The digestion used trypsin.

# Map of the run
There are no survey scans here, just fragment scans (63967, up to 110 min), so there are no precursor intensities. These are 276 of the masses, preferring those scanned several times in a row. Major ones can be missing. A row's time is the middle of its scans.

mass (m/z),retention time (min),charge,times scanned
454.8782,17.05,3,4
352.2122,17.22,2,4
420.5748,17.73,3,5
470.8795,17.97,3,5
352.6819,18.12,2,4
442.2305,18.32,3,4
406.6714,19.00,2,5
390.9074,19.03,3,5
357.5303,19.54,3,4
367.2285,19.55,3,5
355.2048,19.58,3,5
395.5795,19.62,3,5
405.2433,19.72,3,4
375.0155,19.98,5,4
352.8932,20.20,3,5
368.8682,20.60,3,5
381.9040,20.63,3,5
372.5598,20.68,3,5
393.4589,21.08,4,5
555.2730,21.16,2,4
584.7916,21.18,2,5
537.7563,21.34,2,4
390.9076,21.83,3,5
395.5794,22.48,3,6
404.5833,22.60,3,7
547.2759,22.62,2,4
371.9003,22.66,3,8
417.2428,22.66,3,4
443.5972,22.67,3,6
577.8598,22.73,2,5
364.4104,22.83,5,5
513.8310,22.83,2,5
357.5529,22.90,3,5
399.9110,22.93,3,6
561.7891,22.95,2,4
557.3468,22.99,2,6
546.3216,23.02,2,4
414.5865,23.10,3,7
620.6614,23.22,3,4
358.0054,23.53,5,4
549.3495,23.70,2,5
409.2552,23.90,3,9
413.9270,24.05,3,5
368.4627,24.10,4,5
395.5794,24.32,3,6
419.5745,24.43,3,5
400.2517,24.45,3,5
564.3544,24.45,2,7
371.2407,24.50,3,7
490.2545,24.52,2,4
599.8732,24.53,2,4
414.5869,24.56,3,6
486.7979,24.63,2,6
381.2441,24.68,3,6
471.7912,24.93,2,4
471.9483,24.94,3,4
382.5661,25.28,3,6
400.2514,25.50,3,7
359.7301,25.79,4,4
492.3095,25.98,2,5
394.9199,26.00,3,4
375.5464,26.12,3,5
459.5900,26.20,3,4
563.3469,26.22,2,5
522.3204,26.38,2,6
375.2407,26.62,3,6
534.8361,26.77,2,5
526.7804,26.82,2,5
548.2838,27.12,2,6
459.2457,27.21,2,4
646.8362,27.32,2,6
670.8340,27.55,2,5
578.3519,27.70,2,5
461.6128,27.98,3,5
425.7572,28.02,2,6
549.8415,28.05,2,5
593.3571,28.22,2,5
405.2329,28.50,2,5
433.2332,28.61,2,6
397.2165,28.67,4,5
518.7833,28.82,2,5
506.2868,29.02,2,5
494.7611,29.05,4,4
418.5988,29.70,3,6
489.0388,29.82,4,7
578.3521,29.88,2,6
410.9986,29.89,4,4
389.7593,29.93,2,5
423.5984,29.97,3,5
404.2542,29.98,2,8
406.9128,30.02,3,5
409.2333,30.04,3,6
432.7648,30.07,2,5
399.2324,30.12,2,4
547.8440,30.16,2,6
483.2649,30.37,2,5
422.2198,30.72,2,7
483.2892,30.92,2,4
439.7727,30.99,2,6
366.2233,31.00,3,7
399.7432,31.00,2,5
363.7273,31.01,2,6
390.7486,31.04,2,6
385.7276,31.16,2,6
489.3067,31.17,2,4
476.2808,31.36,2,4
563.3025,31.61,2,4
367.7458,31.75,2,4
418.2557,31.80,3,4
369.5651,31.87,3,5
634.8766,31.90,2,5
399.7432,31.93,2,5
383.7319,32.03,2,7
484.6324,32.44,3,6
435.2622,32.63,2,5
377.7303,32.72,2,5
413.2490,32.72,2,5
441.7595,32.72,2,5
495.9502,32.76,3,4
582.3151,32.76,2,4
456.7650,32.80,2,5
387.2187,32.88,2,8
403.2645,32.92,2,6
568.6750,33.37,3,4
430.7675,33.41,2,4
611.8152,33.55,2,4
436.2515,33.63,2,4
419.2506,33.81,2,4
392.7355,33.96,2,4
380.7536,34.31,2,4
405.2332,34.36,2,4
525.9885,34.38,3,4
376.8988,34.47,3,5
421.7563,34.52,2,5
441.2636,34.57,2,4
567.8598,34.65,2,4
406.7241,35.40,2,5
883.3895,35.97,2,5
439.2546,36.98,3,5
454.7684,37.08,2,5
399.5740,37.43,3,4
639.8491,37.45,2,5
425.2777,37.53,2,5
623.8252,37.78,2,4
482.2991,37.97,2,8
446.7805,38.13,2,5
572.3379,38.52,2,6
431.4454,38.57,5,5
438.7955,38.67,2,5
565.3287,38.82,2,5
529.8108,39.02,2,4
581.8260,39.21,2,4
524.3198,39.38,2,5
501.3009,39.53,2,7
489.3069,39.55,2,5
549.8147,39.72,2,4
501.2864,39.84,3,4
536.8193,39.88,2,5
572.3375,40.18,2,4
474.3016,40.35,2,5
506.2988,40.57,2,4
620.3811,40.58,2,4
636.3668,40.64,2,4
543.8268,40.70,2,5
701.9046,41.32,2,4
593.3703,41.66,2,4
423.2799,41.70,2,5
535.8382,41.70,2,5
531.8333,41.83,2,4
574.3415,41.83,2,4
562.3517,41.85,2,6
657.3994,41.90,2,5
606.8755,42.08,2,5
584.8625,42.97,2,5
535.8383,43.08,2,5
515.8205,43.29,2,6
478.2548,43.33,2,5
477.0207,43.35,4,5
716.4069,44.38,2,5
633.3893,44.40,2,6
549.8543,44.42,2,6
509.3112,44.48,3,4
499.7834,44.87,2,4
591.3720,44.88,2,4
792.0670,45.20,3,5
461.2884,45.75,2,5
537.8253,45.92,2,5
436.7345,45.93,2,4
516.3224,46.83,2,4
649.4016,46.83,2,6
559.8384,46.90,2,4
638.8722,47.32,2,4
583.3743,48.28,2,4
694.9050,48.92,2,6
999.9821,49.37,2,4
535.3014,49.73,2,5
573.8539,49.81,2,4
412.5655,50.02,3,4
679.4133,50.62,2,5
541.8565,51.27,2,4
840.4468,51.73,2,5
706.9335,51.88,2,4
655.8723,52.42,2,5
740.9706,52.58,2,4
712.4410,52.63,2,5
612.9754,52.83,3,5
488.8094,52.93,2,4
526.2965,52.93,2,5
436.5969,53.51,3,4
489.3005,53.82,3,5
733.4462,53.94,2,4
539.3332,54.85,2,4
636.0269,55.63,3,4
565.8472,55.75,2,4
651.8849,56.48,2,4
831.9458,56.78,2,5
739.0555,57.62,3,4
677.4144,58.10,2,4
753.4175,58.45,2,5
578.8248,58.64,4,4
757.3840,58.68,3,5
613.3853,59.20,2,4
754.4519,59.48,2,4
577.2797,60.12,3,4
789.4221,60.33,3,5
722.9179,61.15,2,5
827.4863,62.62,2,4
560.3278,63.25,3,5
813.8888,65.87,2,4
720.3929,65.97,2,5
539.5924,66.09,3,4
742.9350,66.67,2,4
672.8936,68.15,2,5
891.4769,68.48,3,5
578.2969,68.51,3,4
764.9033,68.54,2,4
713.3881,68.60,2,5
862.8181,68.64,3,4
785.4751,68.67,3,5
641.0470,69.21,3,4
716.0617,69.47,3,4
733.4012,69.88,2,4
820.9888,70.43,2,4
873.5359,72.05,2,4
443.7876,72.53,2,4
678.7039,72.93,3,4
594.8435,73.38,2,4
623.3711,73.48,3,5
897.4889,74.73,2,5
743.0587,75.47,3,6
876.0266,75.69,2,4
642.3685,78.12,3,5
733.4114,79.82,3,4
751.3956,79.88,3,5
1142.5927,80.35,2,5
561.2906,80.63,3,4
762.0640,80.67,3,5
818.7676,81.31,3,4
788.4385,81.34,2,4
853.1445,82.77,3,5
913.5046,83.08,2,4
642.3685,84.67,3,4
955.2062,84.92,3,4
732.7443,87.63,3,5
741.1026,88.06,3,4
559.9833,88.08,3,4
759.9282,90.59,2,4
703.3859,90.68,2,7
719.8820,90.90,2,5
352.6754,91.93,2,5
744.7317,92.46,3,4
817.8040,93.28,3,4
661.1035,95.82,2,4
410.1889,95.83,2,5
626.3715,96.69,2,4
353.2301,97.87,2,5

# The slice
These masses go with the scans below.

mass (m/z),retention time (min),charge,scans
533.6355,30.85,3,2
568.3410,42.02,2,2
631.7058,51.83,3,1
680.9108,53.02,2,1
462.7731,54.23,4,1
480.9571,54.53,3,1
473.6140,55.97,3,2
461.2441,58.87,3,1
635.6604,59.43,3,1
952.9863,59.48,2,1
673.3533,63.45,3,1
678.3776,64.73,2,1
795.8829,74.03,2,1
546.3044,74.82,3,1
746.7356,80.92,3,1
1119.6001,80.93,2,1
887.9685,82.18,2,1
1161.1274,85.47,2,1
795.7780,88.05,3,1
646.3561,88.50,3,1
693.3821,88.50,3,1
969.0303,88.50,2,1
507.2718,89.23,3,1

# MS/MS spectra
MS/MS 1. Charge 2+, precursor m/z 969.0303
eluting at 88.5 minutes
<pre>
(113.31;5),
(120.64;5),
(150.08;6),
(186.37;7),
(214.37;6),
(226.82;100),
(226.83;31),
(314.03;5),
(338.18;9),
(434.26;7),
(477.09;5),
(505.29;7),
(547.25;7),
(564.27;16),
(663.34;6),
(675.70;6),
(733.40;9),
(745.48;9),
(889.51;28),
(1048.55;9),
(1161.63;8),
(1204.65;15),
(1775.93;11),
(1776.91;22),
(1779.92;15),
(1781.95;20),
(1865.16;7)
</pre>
Interpreted peaks: 338.18: y2 +YR, 564.27: y4 +PE, 663.34: y5 +V, 889.51: y7 +LL, 1204.65: y10 +LSD, 434.26: b1 +[TMTpro]-E, 505.29: b2 +A, 733.40: b4 +LD, 1048.55: b7 +LSD, 1161.63: b8 +L, 547.25: y4-NH3
Match: [TMTpro]-EALDLSDLLVPEYR
ID confidence: confident
Next best: none found

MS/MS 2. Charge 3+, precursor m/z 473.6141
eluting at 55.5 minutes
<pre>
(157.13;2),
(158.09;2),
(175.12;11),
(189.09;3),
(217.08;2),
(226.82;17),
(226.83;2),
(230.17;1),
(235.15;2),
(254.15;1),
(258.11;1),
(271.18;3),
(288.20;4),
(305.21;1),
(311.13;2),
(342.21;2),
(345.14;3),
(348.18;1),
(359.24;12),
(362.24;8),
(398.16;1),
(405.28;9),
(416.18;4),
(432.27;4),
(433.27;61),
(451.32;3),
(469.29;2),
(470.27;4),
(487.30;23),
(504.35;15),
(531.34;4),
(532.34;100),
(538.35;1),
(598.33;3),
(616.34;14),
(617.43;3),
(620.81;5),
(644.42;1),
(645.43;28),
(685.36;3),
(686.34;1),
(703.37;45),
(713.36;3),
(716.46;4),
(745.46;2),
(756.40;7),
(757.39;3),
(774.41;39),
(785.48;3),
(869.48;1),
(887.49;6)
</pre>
Interpreted peaks: 175.12: y1 +R, 288.20: y2 +L, 359.24: y3 +A, 487.30: y4 +Q, 616.34: y5 +E, 703.37: y6 +S, 774.41: y7 +A, 887.49: y8 +L, 362.24: b1 +[TMTpro]-G, 433.27: b2 +A, 532.34: b3 +V, 645.43: b4 +L, 716.46: b5 +A, 158.09: y1-NH3, 271.18: y2-NH3, 342.21: y3-NH3, 469.29: y4-H2O, 470.27: y4-NH3, 598.33: y5-H2O, 685.36: y6-H2O, 686.34: y6-NH3, 756.40: y7-H2O, 757.39: y7-NH3, 869.48: y8-H2O, 785.48: b6-H2O, 405.28: a2, 504.35: a3, 617.43: a4, 189.09: int(SE-CO), 217.08: int(SE), 258.11: int(EQ), 345.14: int(SEQ), 416.18: int(ASEQ), 305.21: tag ion
Match: [TMTpro]-GAVLASEQALR
ID confidence: confident
Next best: none found

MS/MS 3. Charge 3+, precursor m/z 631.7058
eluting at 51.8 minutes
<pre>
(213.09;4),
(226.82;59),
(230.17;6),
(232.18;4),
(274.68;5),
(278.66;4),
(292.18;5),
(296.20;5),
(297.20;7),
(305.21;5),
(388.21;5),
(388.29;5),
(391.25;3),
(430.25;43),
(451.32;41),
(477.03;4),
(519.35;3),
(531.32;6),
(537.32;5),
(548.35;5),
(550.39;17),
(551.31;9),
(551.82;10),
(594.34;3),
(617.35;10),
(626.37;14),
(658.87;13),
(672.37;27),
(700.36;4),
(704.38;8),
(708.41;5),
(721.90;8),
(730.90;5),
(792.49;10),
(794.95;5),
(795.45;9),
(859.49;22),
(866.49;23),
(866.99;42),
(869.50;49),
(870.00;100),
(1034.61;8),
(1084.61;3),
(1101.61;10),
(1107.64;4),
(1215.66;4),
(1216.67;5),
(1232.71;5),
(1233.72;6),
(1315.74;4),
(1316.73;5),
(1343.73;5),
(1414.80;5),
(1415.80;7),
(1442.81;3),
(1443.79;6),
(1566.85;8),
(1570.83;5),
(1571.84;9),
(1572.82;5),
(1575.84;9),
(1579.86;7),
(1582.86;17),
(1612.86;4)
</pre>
Interpreted peaks: 451.32: y1 +K[TMTpro], 550.39: y2 +V, 792.49: y4 +NQ, 1034.61: y6 +LE, 548.35: b2 +[TMTpro]-SR, 274.68: b2++, 859.49: b5 +VPD, 430.25: b5++, 1101.61: b7 +LE, 551.31: b7++, 1215.66: b8 +N, 1343.73: b9 +Q, 672.37: b9++, 1442.81: b10 +V, 721.90: b10++, 531.32: b2-NH3, 1084.61: b7-NH3, 1414.80: a10, 305.21: tag ion, 551.82: b7++ isotope, 1216.67: b8 isotope, 1415.80: a10 isotope
Match: [TMTpro]-SRVPDLENQVK[TMTpro]
ID confidence: confident
Next best: none found

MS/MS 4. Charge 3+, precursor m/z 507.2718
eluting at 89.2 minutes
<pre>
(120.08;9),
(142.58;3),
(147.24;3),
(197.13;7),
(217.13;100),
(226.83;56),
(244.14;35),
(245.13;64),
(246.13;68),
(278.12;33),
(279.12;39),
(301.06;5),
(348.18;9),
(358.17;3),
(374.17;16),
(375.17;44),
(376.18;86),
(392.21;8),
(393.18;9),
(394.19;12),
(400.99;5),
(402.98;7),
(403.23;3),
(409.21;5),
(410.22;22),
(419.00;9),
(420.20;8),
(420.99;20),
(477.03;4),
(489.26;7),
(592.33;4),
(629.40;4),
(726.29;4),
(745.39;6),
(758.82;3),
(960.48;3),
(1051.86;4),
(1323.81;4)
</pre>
Interpreted peaks: nothing assigned
Match: unknown

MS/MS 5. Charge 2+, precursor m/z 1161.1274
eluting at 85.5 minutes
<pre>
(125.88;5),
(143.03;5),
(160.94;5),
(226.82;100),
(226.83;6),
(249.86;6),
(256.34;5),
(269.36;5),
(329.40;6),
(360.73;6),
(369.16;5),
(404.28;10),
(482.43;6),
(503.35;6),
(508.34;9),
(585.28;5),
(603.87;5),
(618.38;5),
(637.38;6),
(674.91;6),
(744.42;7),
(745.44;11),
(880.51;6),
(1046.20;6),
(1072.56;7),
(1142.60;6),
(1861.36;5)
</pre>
Interpreted peaks: 508.34: y2 +GK[TMTpro], 637.38: y3 +E, 404.28: b1 +[TMTpro]-V, 503.35: b2 +V, 880.51: b5 +YDV, 1142.60: b7 +FD
Match: [TMTpro]-VVYDVFDSNEVLEGK[TMTpro]
ID confidence: probable
Next best: none found

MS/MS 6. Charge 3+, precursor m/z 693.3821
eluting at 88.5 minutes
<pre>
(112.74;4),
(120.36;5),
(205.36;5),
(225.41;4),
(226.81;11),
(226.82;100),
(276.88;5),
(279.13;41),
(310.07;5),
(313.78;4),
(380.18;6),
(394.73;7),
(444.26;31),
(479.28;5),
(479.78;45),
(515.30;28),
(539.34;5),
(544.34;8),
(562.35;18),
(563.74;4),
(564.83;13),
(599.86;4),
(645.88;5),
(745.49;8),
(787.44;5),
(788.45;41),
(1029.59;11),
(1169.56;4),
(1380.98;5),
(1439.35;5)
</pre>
Interpreted peaks: 279.13: y2 +PY, 380.18: y3 +T, 562.35: b3 +[TMTpro]-GIS, 788.45: b5 +PE, 1029.59: b8 +VAA, 544.34: b3-H2O
Match: [TMTpro]-GISPEVAAVATDAVLTPY
ID confidence: probable
Next best: none found

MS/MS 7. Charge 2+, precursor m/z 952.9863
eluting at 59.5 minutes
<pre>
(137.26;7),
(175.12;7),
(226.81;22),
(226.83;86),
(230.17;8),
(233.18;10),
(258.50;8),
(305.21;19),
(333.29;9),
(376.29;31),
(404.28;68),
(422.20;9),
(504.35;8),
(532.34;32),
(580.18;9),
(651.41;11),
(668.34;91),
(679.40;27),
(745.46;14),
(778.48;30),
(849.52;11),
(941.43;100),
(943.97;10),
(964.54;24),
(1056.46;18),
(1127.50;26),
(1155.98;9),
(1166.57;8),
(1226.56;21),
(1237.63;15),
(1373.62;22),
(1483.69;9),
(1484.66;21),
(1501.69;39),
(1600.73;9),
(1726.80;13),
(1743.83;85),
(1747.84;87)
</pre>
Interpreted peaks: 175.12: y1 +R, 668.34: y5, 941.43: y8 +TGD, 1056.46: y9 +D, 1127.50: y10 +A, 1226.56: y11 +V, 1373.62: y12 +F, 1501.69: y13 +Q, 404.28: b1 +[TMTpro]-V, 532.34: b2 +Q, 679.40: b3 +F, 778.48: b4 +V, 849.52: b5 +A, 964.54: b6 +D, 1237.63: b9 +TGD, 422.20: y3-NH3, 1483.69: y13-H2O, 1484.66: y13-NH3, 376.29: a1, 504.35: a2, 651.41: a3, 943.97: prec-H2O++, 305.21: tag ion
Match: [TMTpro]-VQFVADTGDTQTYR
ID confidence: confident
Next best: none found

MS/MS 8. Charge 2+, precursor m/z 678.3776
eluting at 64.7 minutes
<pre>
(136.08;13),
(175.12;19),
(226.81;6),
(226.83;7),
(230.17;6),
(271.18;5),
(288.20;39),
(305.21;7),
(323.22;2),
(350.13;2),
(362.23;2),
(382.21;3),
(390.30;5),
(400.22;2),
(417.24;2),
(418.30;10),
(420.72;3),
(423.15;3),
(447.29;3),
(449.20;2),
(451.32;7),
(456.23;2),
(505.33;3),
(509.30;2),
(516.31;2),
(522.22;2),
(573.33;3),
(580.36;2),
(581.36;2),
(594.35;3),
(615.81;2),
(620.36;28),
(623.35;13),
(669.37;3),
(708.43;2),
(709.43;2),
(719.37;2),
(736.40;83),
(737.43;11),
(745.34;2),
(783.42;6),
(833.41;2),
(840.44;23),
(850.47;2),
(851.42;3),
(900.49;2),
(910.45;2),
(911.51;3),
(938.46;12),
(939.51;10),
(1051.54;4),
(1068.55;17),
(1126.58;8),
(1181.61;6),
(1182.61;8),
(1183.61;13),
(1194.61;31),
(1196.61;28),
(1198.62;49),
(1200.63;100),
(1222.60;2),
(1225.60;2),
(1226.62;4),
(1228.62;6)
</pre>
Interpreted peaks: 175.12: y1 +R, 288.20: y2 +L, 417.24: y3 +Q[Deamidated], 516.31: y4 +V, 573.33: y5 +G, 736.40: y6 +Y, 851.42: y7 +D, 938.46: y8 +S, 418.30: b1 +[TMTpro]-L, 505.33: b2 +S, 620.36: b3 +D, 783.42: b4 +Y, 840.44: b5 +G, 939.51: b6 +V, 1068.55: b7 +Q[Deamidated], 271.18: y2-NH3, 400.22: y3-NH3, 719.37: y6-NH3, 833.41: y7-H2O, 390.30: a1, 669.37: prec-H2O++, 423.15: int(SDYG), 449.20: int(YGVQ[Deamidated]), 136.08: immonium Y, 305.21: tag ion
Match: [TMTpro]-LSDYGVQ[Deamidated]LR
ID confidence: confident
Next best: none found

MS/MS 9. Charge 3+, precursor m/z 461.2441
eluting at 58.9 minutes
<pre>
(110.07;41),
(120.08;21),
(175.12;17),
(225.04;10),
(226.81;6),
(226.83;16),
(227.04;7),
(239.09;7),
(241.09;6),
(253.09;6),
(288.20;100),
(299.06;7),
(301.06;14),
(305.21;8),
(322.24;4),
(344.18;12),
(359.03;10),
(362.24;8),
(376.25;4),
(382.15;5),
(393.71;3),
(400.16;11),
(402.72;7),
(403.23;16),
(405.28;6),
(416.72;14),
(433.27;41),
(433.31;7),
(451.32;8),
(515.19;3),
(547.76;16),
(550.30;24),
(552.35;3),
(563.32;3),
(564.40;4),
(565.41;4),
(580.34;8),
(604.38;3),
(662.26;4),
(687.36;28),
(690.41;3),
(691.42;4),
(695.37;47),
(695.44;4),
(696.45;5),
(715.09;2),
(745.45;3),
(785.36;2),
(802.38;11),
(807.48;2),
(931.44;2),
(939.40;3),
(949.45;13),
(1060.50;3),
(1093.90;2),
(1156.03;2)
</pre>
Interpreted peaks: 175.12: y1 +R, 288.20: y2 +L, 403.23: y3 +D, 550.30: y4 +F, 687.36: y5 +H, 344.18: y5++, 802.38: y6 +D, 949.45: y7 +F, 433.27: b1 +[TMTpro]-Q, 580.34: b2 +F, 695.37: b3 +D, 416.72: b4++ +H, 547.76: b6++ +FD, 785.36: y6-NH3, 931.44: y7-H2O, 563.32: b2-NH3, 405.28: a1, 552.35: a2, 253.09: int(DH), 400.16: int(FDH), 515.19: int(DHFD), 110.07: immonium H, 120.08: immonium F, 305.21: tag ion
Match: [TMTpro]-QFDHFDLR
ID confidence: confident
Next best: none found

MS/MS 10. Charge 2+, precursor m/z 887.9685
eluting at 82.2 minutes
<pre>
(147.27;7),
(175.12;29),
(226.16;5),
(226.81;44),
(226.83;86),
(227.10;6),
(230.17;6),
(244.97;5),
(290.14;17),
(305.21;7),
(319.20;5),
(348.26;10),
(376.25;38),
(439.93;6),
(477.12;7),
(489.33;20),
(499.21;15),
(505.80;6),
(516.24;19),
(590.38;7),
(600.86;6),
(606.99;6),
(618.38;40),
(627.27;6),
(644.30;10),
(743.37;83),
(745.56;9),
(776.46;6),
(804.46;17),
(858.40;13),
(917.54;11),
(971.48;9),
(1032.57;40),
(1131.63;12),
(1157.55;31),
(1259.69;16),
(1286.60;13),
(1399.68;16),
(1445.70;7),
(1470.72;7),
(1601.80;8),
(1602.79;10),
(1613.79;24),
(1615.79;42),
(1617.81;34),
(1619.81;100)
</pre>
Interpreted peaks: 175.12: y1 +R, 290.14: y2 +D, 516.24: y4 +PE, 644.30: y5 +Q, 743.37: y6 +V, 858.40: y7 +D, 971.48: y8 +L, 1157.55: y9 +W, 1286.60: y10 +E, 1399.68: y11 +L, 376.25: b1 +[TMTpro]-A, 489.33: b2 +L, 618.38: b3 +E, 804.46: b4 +W, 917.54: b5 +L, 1032.57: b6 +D, 1131.63: b7 +V, 1259.69: b8 +Q, 499.21: y4-NH3, 627.27: y5-NH3, 348.26: a1, 590.38: a3, 776.46: a4, 227.10: int(PE), 305.21: tag ion
Match: [TMTpro]-ALEWLDVQPEDR
ID confidence: confident
Next best: none found

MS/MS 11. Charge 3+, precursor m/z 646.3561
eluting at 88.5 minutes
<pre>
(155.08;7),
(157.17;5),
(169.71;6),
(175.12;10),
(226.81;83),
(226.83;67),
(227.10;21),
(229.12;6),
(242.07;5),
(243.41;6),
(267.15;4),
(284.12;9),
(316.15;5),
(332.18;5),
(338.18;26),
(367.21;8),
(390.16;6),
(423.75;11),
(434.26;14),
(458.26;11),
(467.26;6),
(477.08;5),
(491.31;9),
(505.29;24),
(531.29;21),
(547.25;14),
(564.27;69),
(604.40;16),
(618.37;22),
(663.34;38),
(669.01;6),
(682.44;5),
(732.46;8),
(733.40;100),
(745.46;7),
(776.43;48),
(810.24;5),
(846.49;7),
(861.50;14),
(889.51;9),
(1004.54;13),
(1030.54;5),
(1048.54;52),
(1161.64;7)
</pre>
Same neutral mass as scan 1, in a different charge state and at about the same time. The peaks in common include that scan's b2, b4, b7, b8, y2, y4, y5 and y7.
Interpreted peaks: 175.12: y1 +R, 338.18: y2 +Y, 564.27: y4 +PE, 663.34: y5 +V, 332.18: y5++, 776.43: y6 +L, 889.51: y7 +L, 1004.54: y8 +D, 434.26: b1 +[TMTpro]-E, 505.29: b2 +A, 618.37: b3 +L, 733.40: b4 +D, 846.49: b5 +L, 1048.54: b7 +SD, 1161.64: b8 +L, 547.25: y4-NH3, 1030.54: b7-H2O, 227.10: int(PE), 229.12: int(LD), 316.15: int(DLS), 390.16: int(PEY)
Match: [TMTpro]-EALDLSDLLVPEYR
ID confidence: confident
Next best: none found

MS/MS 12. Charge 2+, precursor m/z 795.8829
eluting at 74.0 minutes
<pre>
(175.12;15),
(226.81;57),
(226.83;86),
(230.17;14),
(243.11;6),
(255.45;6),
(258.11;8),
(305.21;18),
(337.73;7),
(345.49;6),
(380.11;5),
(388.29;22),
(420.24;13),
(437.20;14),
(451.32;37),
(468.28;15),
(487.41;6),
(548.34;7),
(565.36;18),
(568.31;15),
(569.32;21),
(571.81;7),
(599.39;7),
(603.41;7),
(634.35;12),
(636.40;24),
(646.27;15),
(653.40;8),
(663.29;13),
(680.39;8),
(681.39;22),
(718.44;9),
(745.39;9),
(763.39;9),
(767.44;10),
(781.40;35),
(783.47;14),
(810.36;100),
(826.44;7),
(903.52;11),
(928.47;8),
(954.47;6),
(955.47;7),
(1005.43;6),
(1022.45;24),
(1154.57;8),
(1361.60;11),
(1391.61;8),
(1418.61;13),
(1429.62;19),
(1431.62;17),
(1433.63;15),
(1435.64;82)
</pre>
Interpreted peaks: 175.12: y1 +R, 437.20: y3 +MM, 663.29: y5 +PE, 810.36: y6 +F, 1022.45: y8 +PD, 468.28: b1 +[TMTpro]-Y, 569.32: b2 +T, 781.40: b4 +PD, 928.47: b5 +F, 1154.57: b7 +PE, 646.27: y5-NH3, 763.39: b4-H2O, 305.21: tag ion
Match: [TMTpro]-YTPDFPEMMR
ID confidence: confident
Next best: none found

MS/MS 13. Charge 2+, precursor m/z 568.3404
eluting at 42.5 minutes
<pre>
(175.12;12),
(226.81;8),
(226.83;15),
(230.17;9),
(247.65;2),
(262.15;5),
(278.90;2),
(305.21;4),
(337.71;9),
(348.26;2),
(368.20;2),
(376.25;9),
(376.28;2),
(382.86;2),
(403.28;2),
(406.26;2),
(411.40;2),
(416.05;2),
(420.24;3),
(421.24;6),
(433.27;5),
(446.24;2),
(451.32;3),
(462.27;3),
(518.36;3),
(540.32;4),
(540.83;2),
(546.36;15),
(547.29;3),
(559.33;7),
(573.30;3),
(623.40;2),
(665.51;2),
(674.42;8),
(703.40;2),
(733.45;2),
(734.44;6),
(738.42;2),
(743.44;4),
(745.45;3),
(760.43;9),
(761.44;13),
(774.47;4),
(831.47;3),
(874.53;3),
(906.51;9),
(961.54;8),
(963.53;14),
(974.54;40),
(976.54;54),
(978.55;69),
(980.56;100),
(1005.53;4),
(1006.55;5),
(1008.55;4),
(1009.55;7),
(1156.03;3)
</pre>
Interpreted peaks: 175.12: y1 +R, 262.15: y2 +S, 462.27: y4 +SI, 703.40: y6 +IQ, 760.43: y7 +G, 376.25: b1 +[TMTpro]-A, 433.27: b2 +G, 546.36: b3 +I, 674.42: b4 +Q, 761.44: b5 +S, 874.53: b6 +I, 573.30: y5-NH3, 743.44: b5-H2O, 348.26: a1, 518.36: a3, 733.45: a5, 559.33: prec-H2O++, 305.21: tag ion
Match: [TMTpro]-AGIQSISR
ID confidence: confident
Next best: none found

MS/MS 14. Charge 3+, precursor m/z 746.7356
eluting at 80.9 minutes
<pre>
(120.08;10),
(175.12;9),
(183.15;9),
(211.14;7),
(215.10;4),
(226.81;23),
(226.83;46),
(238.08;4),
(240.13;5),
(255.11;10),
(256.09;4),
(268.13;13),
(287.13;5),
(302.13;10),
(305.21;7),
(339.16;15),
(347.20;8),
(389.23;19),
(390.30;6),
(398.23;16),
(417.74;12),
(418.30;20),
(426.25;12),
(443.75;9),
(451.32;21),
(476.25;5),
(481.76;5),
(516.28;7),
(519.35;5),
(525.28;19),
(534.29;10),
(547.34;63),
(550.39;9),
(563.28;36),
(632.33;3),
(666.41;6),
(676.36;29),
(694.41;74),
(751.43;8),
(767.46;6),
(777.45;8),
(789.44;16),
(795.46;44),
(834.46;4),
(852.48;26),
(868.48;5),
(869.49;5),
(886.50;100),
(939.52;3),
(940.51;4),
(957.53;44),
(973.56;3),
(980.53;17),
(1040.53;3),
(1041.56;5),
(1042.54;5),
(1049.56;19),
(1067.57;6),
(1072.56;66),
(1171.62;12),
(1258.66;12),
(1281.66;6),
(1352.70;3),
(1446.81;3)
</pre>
Interpreted peaks: 175.12: y1 +R, 347.20: y3 +TA, 476.25: y4 +E, 563.28: y5 +S, 676.36: y6 +L, 789.44: y7 +L, 886.50: y8 +P, 443.75: y8++, 957.53: y9 +A, 1072.56: y10 +D, 1171.62: y11 +V, 1258.66: y12 +S, 418.30: b1 +[TMTpro]-L, 547.34: b2 +E, 694.41: b3 +F, 795.46: b4 +T, 852.48: b5 +G, 980.53: b6 +Q, 1067.57: b7 +S, 1281.66: b9 +VD, 1352.70: b10 +A, 868.48: y8-H2O, 939.52: y9-H2O, 940.51: y9-NH3, 777.45: b4-H2O, 834.46: b5-H2O, 1049.56: b7-H2O, 390.30: a1, 519.35: a2, 666.41: a3, 767.46: a4, 183.15: int(PL-CO), 211.14: int(PL), 215.10: int(VD), 287.13: int(TGQ), 302.13: int(SVD), 120.08: immonium F, 305.21: tag ion, 869.49: y8-H2O isotope
Match: [TMTpro]-LEFTGQSVDAPLLSETAR
ID confidence: confident
Next best: none found

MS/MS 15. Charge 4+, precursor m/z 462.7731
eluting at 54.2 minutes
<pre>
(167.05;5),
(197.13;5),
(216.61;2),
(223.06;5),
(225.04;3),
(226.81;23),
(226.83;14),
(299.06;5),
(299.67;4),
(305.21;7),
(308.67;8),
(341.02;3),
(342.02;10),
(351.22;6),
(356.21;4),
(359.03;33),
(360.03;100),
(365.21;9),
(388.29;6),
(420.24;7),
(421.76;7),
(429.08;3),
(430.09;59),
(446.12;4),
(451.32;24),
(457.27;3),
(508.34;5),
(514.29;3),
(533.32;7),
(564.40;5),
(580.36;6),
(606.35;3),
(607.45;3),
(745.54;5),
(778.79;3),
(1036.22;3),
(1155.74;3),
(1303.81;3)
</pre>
Interpreted peaks: 451.32: y1 +K[TMTpro], 508.34: y2 +G, 420.24: b1 +[TMTpro]-D, 533.32: b2 +L, 606.35: b5++ +MDK[TMTpro], 305.21: tag ion
Match: [TMTpro]-DLMDK[TMTpro]EGK[TMTpro]
ID confidence: probable
Next best: none found

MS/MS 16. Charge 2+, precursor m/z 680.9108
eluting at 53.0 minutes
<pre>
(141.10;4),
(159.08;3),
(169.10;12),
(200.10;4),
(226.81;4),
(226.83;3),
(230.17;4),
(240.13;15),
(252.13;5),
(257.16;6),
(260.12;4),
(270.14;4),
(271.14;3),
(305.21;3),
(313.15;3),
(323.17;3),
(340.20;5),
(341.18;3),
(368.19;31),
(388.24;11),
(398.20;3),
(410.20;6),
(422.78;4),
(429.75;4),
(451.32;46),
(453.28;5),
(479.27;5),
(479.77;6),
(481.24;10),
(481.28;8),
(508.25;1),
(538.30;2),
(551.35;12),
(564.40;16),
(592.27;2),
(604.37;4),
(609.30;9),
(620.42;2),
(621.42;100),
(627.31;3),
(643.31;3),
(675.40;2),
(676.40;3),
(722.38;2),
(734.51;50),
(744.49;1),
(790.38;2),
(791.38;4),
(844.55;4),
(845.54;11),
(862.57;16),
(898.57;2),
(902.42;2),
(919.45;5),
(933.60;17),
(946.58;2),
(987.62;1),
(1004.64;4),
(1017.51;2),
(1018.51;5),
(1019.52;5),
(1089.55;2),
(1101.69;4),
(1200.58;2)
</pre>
Interpreted peaks: 451.32: y1 +K[TMTpro], 564.40: y2 +L, 621.42: y3 +G, 734.51: y4 +I, 862.57: y5 +Q, 933.60: y6 +A, 1004.64: y7 +A, 1101.69: y8 +P, 551.35: y8++, 159.08: b2 +TG, 260.12: b3 +T, 627.31: b7, 845.54: y5-NH3, 987.62: y7-NH3, 410.20: b5-H2O, 481.24: b6-H2O, 609.30: b7-H2O, 722.38: b8-H2O, 141.10: int(PA-CO), 169.10: int(PA), 200.10: int(AQ), 240.13: int(PAA), 252.13: int(TPA-H2O), 270.14: int(TPA), 271.14: int(AAQ), 341.18: int(TPAA), 368.19: int(PAAQ), 481.28: int(PAAQI), 538.30: int(PAAQIG), 305.21: tag ion
Match: TGTPAAQIGLK[TMTpro]
ID confidence: confident
Next best: none found

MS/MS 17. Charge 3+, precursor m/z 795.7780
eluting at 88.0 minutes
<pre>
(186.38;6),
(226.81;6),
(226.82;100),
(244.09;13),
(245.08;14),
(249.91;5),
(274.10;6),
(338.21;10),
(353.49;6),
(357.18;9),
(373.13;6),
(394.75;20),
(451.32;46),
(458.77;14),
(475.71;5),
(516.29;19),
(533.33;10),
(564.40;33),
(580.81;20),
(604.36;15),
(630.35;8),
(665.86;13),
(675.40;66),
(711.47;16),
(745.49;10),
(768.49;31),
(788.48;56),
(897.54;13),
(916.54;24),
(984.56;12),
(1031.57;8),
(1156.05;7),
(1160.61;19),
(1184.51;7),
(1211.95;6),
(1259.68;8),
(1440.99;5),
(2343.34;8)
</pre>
Interpreted peaks: 451.32: y1 +K[TMTpro], 564.40: y2 +L, 711.47: y3 +F, 768.49: y4 +G, 897.54: y5 +E, 984.56: y6 +S, 533.33: b2 +[TMTpro]-LD, 604.36: b3 +A, 675.40: b4 +A, 788.48: b5 +L, 916.54: b6 +Q, 1031.57: b7 +D, 1160.61: b8 +E, 1259.68: b9 +V, 244.09: int(QD), 245.08: int(DE), 274.10: int(SEG), 357.18: int(LQD), 373.13: int(QDE)
Match: [TMTpro]-LDAALQDEVAASEGFLK[TMTpro]
ID confidence: confident
Next best: none found

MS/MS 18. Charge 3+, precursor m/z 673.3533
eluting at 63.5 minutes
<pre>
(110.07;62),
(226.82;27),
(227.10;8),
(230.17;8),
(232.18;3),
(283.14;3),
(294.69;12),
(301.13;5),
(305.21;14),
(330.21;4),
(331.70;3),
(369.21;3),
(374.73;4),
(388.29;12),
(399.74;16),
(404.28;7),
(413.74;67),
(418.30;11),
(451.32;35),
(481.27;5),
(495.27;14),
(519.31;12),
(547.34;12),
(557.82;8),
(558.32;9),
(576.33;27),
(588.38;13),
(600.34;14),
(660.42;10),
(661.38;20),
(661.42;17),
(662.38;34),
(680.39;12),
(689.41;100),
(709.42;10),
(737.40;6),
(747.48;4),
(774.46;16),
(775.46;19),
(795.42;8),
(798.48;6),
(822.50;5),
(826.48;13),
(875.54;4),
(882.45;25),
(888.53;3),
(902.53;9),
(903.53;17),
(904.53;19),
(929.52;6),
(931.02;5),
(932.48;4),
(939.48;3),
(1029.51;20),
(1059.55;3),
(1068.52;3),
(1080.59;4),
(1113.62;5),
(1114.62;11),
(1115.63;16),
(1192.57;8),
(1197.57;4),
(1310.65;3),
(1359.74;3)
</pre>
Interpreted peaks: 680.39: y3 +NK[TMTpro]D, 795.42: y4 +D, 882.45: y5 +S, 1029.51: y6 +F, 1192.57: y7 +Y, 404.28: b1 +[TMTpro]-V, 519.31: b2 +D, 576.33: b3 +G, 689.41: b4 +L, 826.48: b5 +H, 413.74: b5++, 495.27: b6++ +Y, 662.38: y3-H2O, 331.70: y3-H2O++, 558.32: b3-H2O, 661.42: a4, 798.48: a5, 301.13: int(HY), 110.07: immonium H, 305.21: tag ion
Match: [TMTpro]-VDGLHYFSDNK[TMTpro]D
ID confidence: confident
Next best: none found

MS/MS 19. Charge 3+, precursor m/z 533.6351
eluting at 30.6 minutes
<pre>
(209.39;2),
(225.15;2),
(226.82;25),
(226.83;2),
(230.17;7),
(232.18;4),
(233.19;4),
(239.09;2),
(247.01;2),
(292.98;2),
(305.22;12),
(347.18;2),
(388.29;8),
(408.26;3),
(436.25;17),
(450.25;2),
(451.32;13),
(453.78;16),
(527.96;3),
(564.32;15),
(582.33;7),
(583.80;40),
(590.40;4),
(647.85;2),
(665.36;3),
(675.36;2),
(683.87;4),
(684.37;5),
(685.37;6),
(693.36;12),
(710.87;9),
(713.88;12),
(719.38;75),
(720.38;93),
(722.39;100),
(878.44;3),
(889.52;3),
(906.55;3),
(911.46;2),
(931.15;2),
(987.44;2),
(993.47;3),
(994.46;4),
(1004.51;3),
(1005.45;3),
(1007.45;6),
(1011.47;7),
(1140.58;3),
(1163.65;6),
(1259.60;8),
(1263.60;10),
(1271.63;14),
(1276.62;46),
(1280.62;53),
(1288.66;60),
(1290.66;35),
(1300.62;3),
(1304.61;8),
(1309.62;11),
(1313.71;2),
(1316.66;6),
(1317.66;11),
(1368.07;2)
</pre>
Interpreted peaks: 451.32: y1 +K[TMTpro], 906.55: y5, 453.78: y5++, 1163.65: y7 +QE, 582.33: y7++, 436.25: b1 +[TMTpro]-M, 564.32: b2 +Q, 693.36: b3 +E, 878.44: b5 +GQ, 590.40: y2-NH3, 889.52: y5-NH3, 408.26: a1, 665.36: a3, 527.96: prec-NH3+++, 305.22: tag ion
Match: [TMTpro]-MQEGQNRK[TMTpro]
ID confidence: probable
Next best: none found

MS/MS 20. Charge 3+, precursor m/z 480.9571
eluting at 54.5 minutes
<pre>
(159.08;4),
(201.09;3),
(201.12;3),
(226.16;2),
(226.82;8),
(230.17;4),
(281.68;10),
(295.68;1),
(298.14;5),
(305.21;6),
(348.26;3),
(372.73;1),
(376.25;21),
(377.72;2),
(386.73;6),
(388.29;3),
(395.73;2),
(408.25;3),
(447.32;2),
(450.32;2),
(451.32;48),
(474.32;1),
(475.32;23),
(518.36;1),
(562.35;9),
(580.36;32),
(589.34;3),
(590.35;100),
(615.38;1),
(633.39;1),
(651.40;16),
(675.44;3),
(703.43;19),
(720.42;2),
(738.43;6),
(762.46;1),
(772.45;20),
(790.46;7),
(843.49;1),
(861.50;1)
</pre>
Interpreted peaks: 451.32: y1 +K[TMTpro], 226.16: y1++, 580.36: y2 +E, 651.40: y3 +A, 738.43: y4 +S, 376.25: b1 +[TMTpro]-A, 475.32: b2 +V, 590.35: b3 +D, 703.43: b4 +L, 790.46: b5 +S, 861.50: b6 +A, 281.68: y2-H2O++, 633.39: y3-H2O, 720.42: y4-H2O, 772.45: b5-H2O, 843.49: b6-H2O, 348.26: a1, 447.32: a2, 562.35: a3, 675.44: a4, 762.46: a5, 159.08: int(SA), 201.09: int(AE), 201.12: int(LS), 305.21: tag ion
Match: [TMTpro]-AVDLSAEK[TMTpro]
ID confidence: confident
Next best: none found

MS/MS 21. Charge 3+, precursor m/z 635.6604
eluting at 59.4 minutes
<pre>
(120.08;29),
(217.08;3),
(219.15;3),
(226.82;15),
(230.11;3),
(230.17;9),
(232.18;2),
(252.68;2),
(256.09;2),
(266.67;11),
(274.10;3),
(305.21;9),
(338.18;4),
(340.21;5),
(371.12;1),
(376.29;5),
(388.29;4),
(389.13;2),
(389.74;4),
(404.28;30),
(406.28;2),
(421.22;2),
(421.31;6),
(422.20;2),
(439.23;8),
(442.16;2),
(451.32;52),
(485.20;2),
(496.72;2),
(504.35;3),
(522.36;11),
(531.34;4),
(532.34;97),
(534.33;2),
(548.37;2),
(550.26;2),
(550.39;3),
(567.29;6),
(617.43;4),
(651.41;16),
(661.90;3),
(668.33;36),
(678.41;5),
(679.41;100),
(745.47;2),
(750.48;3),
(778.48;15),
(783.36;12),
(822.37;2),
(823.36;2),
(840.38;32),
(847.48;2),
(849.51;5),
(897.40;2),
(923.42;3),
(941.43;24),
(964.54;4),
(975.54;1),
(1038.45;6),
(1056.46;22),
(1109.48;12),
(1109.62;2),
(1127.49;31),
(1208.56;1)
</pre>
Same neutral mass as scan 7, in a different charge state and at about the same time. The peaks in common include scan 7's b3, b4, b5, b6, y5, y8, y9 and y10.
Interpreted peaks: 338.18: y2 +YR, 439.23: y3 +T, 567.29: y4 +Q, 668.33: y5 +T, 783.36: y6 +D, 840.38: y7 +G, 941.43: y8 +T, 1056.46: y9 +D, 1127.49: y10 +A, 404.28: b1 +[TMTpro]-V, 532.34: b2 +Q, 679.41: b3 +F, 778.48: b4 +V, 849.51: b5 +A, 964.54: b6 +D, 421.22: y3-H2O, 422.20: y3-NH3, 550.26: y4-NH3, 822.37: y7-H2O, 823.36: y7-NH3, 923.42: y8-H2O, 1038.45: y9-H2O, 1109.48: y10-H2O, 1208.56: y11-H2O, 376.29: a1, 504.35: a2, 651.41: a3, 750.48: a4, 217.08: int(DT), 230.11: int(TQ), 256.09: int(DTG-H2O), 274.10: int(DTG), 389.13: int(DTGD), 120.08: immonium F, 305.21: tag ion
Match: [TMTpro]-VQFVADTGDTQTYR
ID confidence: confident
Next best: none found

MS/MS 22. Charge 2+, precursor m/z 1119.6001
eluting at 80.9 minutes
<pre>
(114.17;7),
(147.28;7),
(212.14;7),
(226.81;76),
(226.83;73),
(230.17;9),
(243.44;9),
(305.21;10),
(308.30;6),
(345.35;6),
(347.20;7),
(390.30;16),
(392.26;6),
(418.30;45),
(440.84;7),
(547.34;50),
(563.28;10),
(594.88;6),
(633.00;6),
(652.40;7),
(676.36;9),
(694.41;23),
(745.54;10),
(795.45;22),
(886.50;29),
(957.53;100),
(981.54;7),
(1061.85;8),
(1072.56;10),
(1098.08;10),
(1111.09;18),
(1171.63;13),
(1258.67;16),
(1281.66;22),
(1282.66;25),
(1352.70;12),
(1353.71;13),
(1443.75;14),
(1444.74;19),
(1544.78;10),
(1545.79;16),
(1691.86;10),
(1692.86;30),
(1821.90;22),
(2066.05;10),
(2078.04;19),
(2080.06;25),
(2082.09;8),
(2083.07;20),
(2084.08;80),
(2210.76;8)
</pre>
The same neutral mass as scan 14, in a different charge state and at about the same time. The peaks in common include that scan's y3, y5, y6, y8, y9, y10, y11 and y12.
Interpreted peaks: 347.20: y3 +TAR, 563.28: y5 +SE, 676.36: y6 +L, 886.50: y8 +PL, 957.53: y9 +A, 1072.56: y10 +D, 1171.63: y11 +V, 1258.67: y12 +S, 1443.75: y14 +GQ, 1544.78: y15 +T, 1691.86: y16 +F, 418.30: b1 +[TMTpro]-L, 547.34: b2 +E, 694.41: b3 +F, 795.45: b4 +T, 1281.66: b9, 1352.70: b10 +A, 1545.79: b12-NH3, 390.30: a1, 1111.09: prec-NH3++, 305.21: tag ion, 1282.66: b9 isotope, 1353.71: b10 isotope, 1444.74: y14 isotope
Match: [TMTpro]-LEFTGQSVDAPLLSETAR
ID confidence: confident
Next best: none found

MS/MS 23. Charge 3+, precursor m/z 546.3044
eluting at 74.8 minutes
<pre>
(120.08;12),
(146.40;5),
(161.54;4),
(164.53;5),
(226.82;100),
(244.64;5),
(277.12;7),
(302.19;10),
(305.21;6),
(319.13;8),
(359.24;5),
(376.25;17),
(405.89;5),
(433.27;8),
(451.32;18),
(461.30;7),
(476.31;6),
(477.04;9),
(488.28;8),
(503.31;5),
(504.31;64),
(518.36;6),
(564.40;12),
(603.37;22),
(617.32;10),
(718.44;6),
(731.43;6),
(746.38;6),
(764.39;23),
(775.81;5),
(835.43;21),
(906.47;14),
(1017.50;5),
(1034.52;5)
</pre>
Interpreted peaks: 359.24: y3 +IAR, 488.28: y4 +E, 244.64: y4++, 617.32: y5 +E, 764.39: y6 +F, 835.43: y7 +A, 906.47: y8 +A, 1034.52: y9 +Q, 376.25: b1 +[TMTpro]-A, 504.31: b2 +Q, 603.37: b3 +V, 731.43: b4 +Q, 746.38: y6-H2O, 1017.50: y9-NH3, 476.31: a2, 277.12: int(FE), 120.08: immonium F, 305.21: tag ion
Match: [TMTpro]-AQVQAAFEEIAR
ID confidence: confident
Next best: none found

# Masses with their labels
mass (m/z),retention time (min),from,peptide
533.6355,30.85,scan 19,[TMTpro]-MQEGQNRK[TMTpro]
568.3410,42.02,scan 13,[TMTpro]-AGIQSISR
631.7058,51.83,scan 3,[TMTpro]-SRVPDLENQVK[TMTpro]
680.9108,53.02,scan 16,TGTPAAQIGLK[TMTpro]
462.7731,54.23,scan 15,[TMTpro]-DLMDK[TMTpro]EGK[TMTpro]
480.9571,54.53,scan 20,[TMTpro]-AVDLSAEK[TMTpro]
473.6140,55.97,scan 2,[TMTpro]-GAVLASEQALR
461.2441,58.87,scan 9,[TMTpro]-QFDHFDLR
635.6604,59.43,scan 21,[TMTpro]-VQFVADTGDTQTYR
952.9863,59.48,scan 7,[TMTpro]-VQFVADTGDTQTYR
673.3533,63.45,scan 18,[TMTpro]-VDGLHYFSDNK[TMTpro]D
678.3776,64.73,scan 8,[TMTpro]-LSDYGVQ[Deamidated]LR
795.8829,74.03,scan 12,[TMTpro]-YTPDFPEMMR
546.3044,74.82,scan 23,[TMTpro]-AQVQAAFEEIAR
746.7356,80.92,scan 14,[TMTpro]-LEFTGQSVDAPLLSETAR
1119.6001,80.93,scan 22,[TMTpro]-LEFTGQSVDAPLLSETAR
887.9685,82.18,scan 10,[TMTpro]-ALEWLDVQPEDR
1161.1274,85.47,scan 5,[TMTpro]-VVYDVFDSNEVLEGK[TMTpro]
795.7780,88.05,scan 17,[TMTpro]-LDAALQDEVAASEGFLK[TMTpro]
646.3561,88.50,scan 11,[TMTpro]-EALDLSDLLVPEYR
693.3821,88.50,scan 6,[TMTpro]-GISPEVAAVATDAVLTPY
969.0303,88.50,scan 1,[TMTpro]-EALDLSDLLVPEYR
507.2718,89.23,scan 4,unlabelled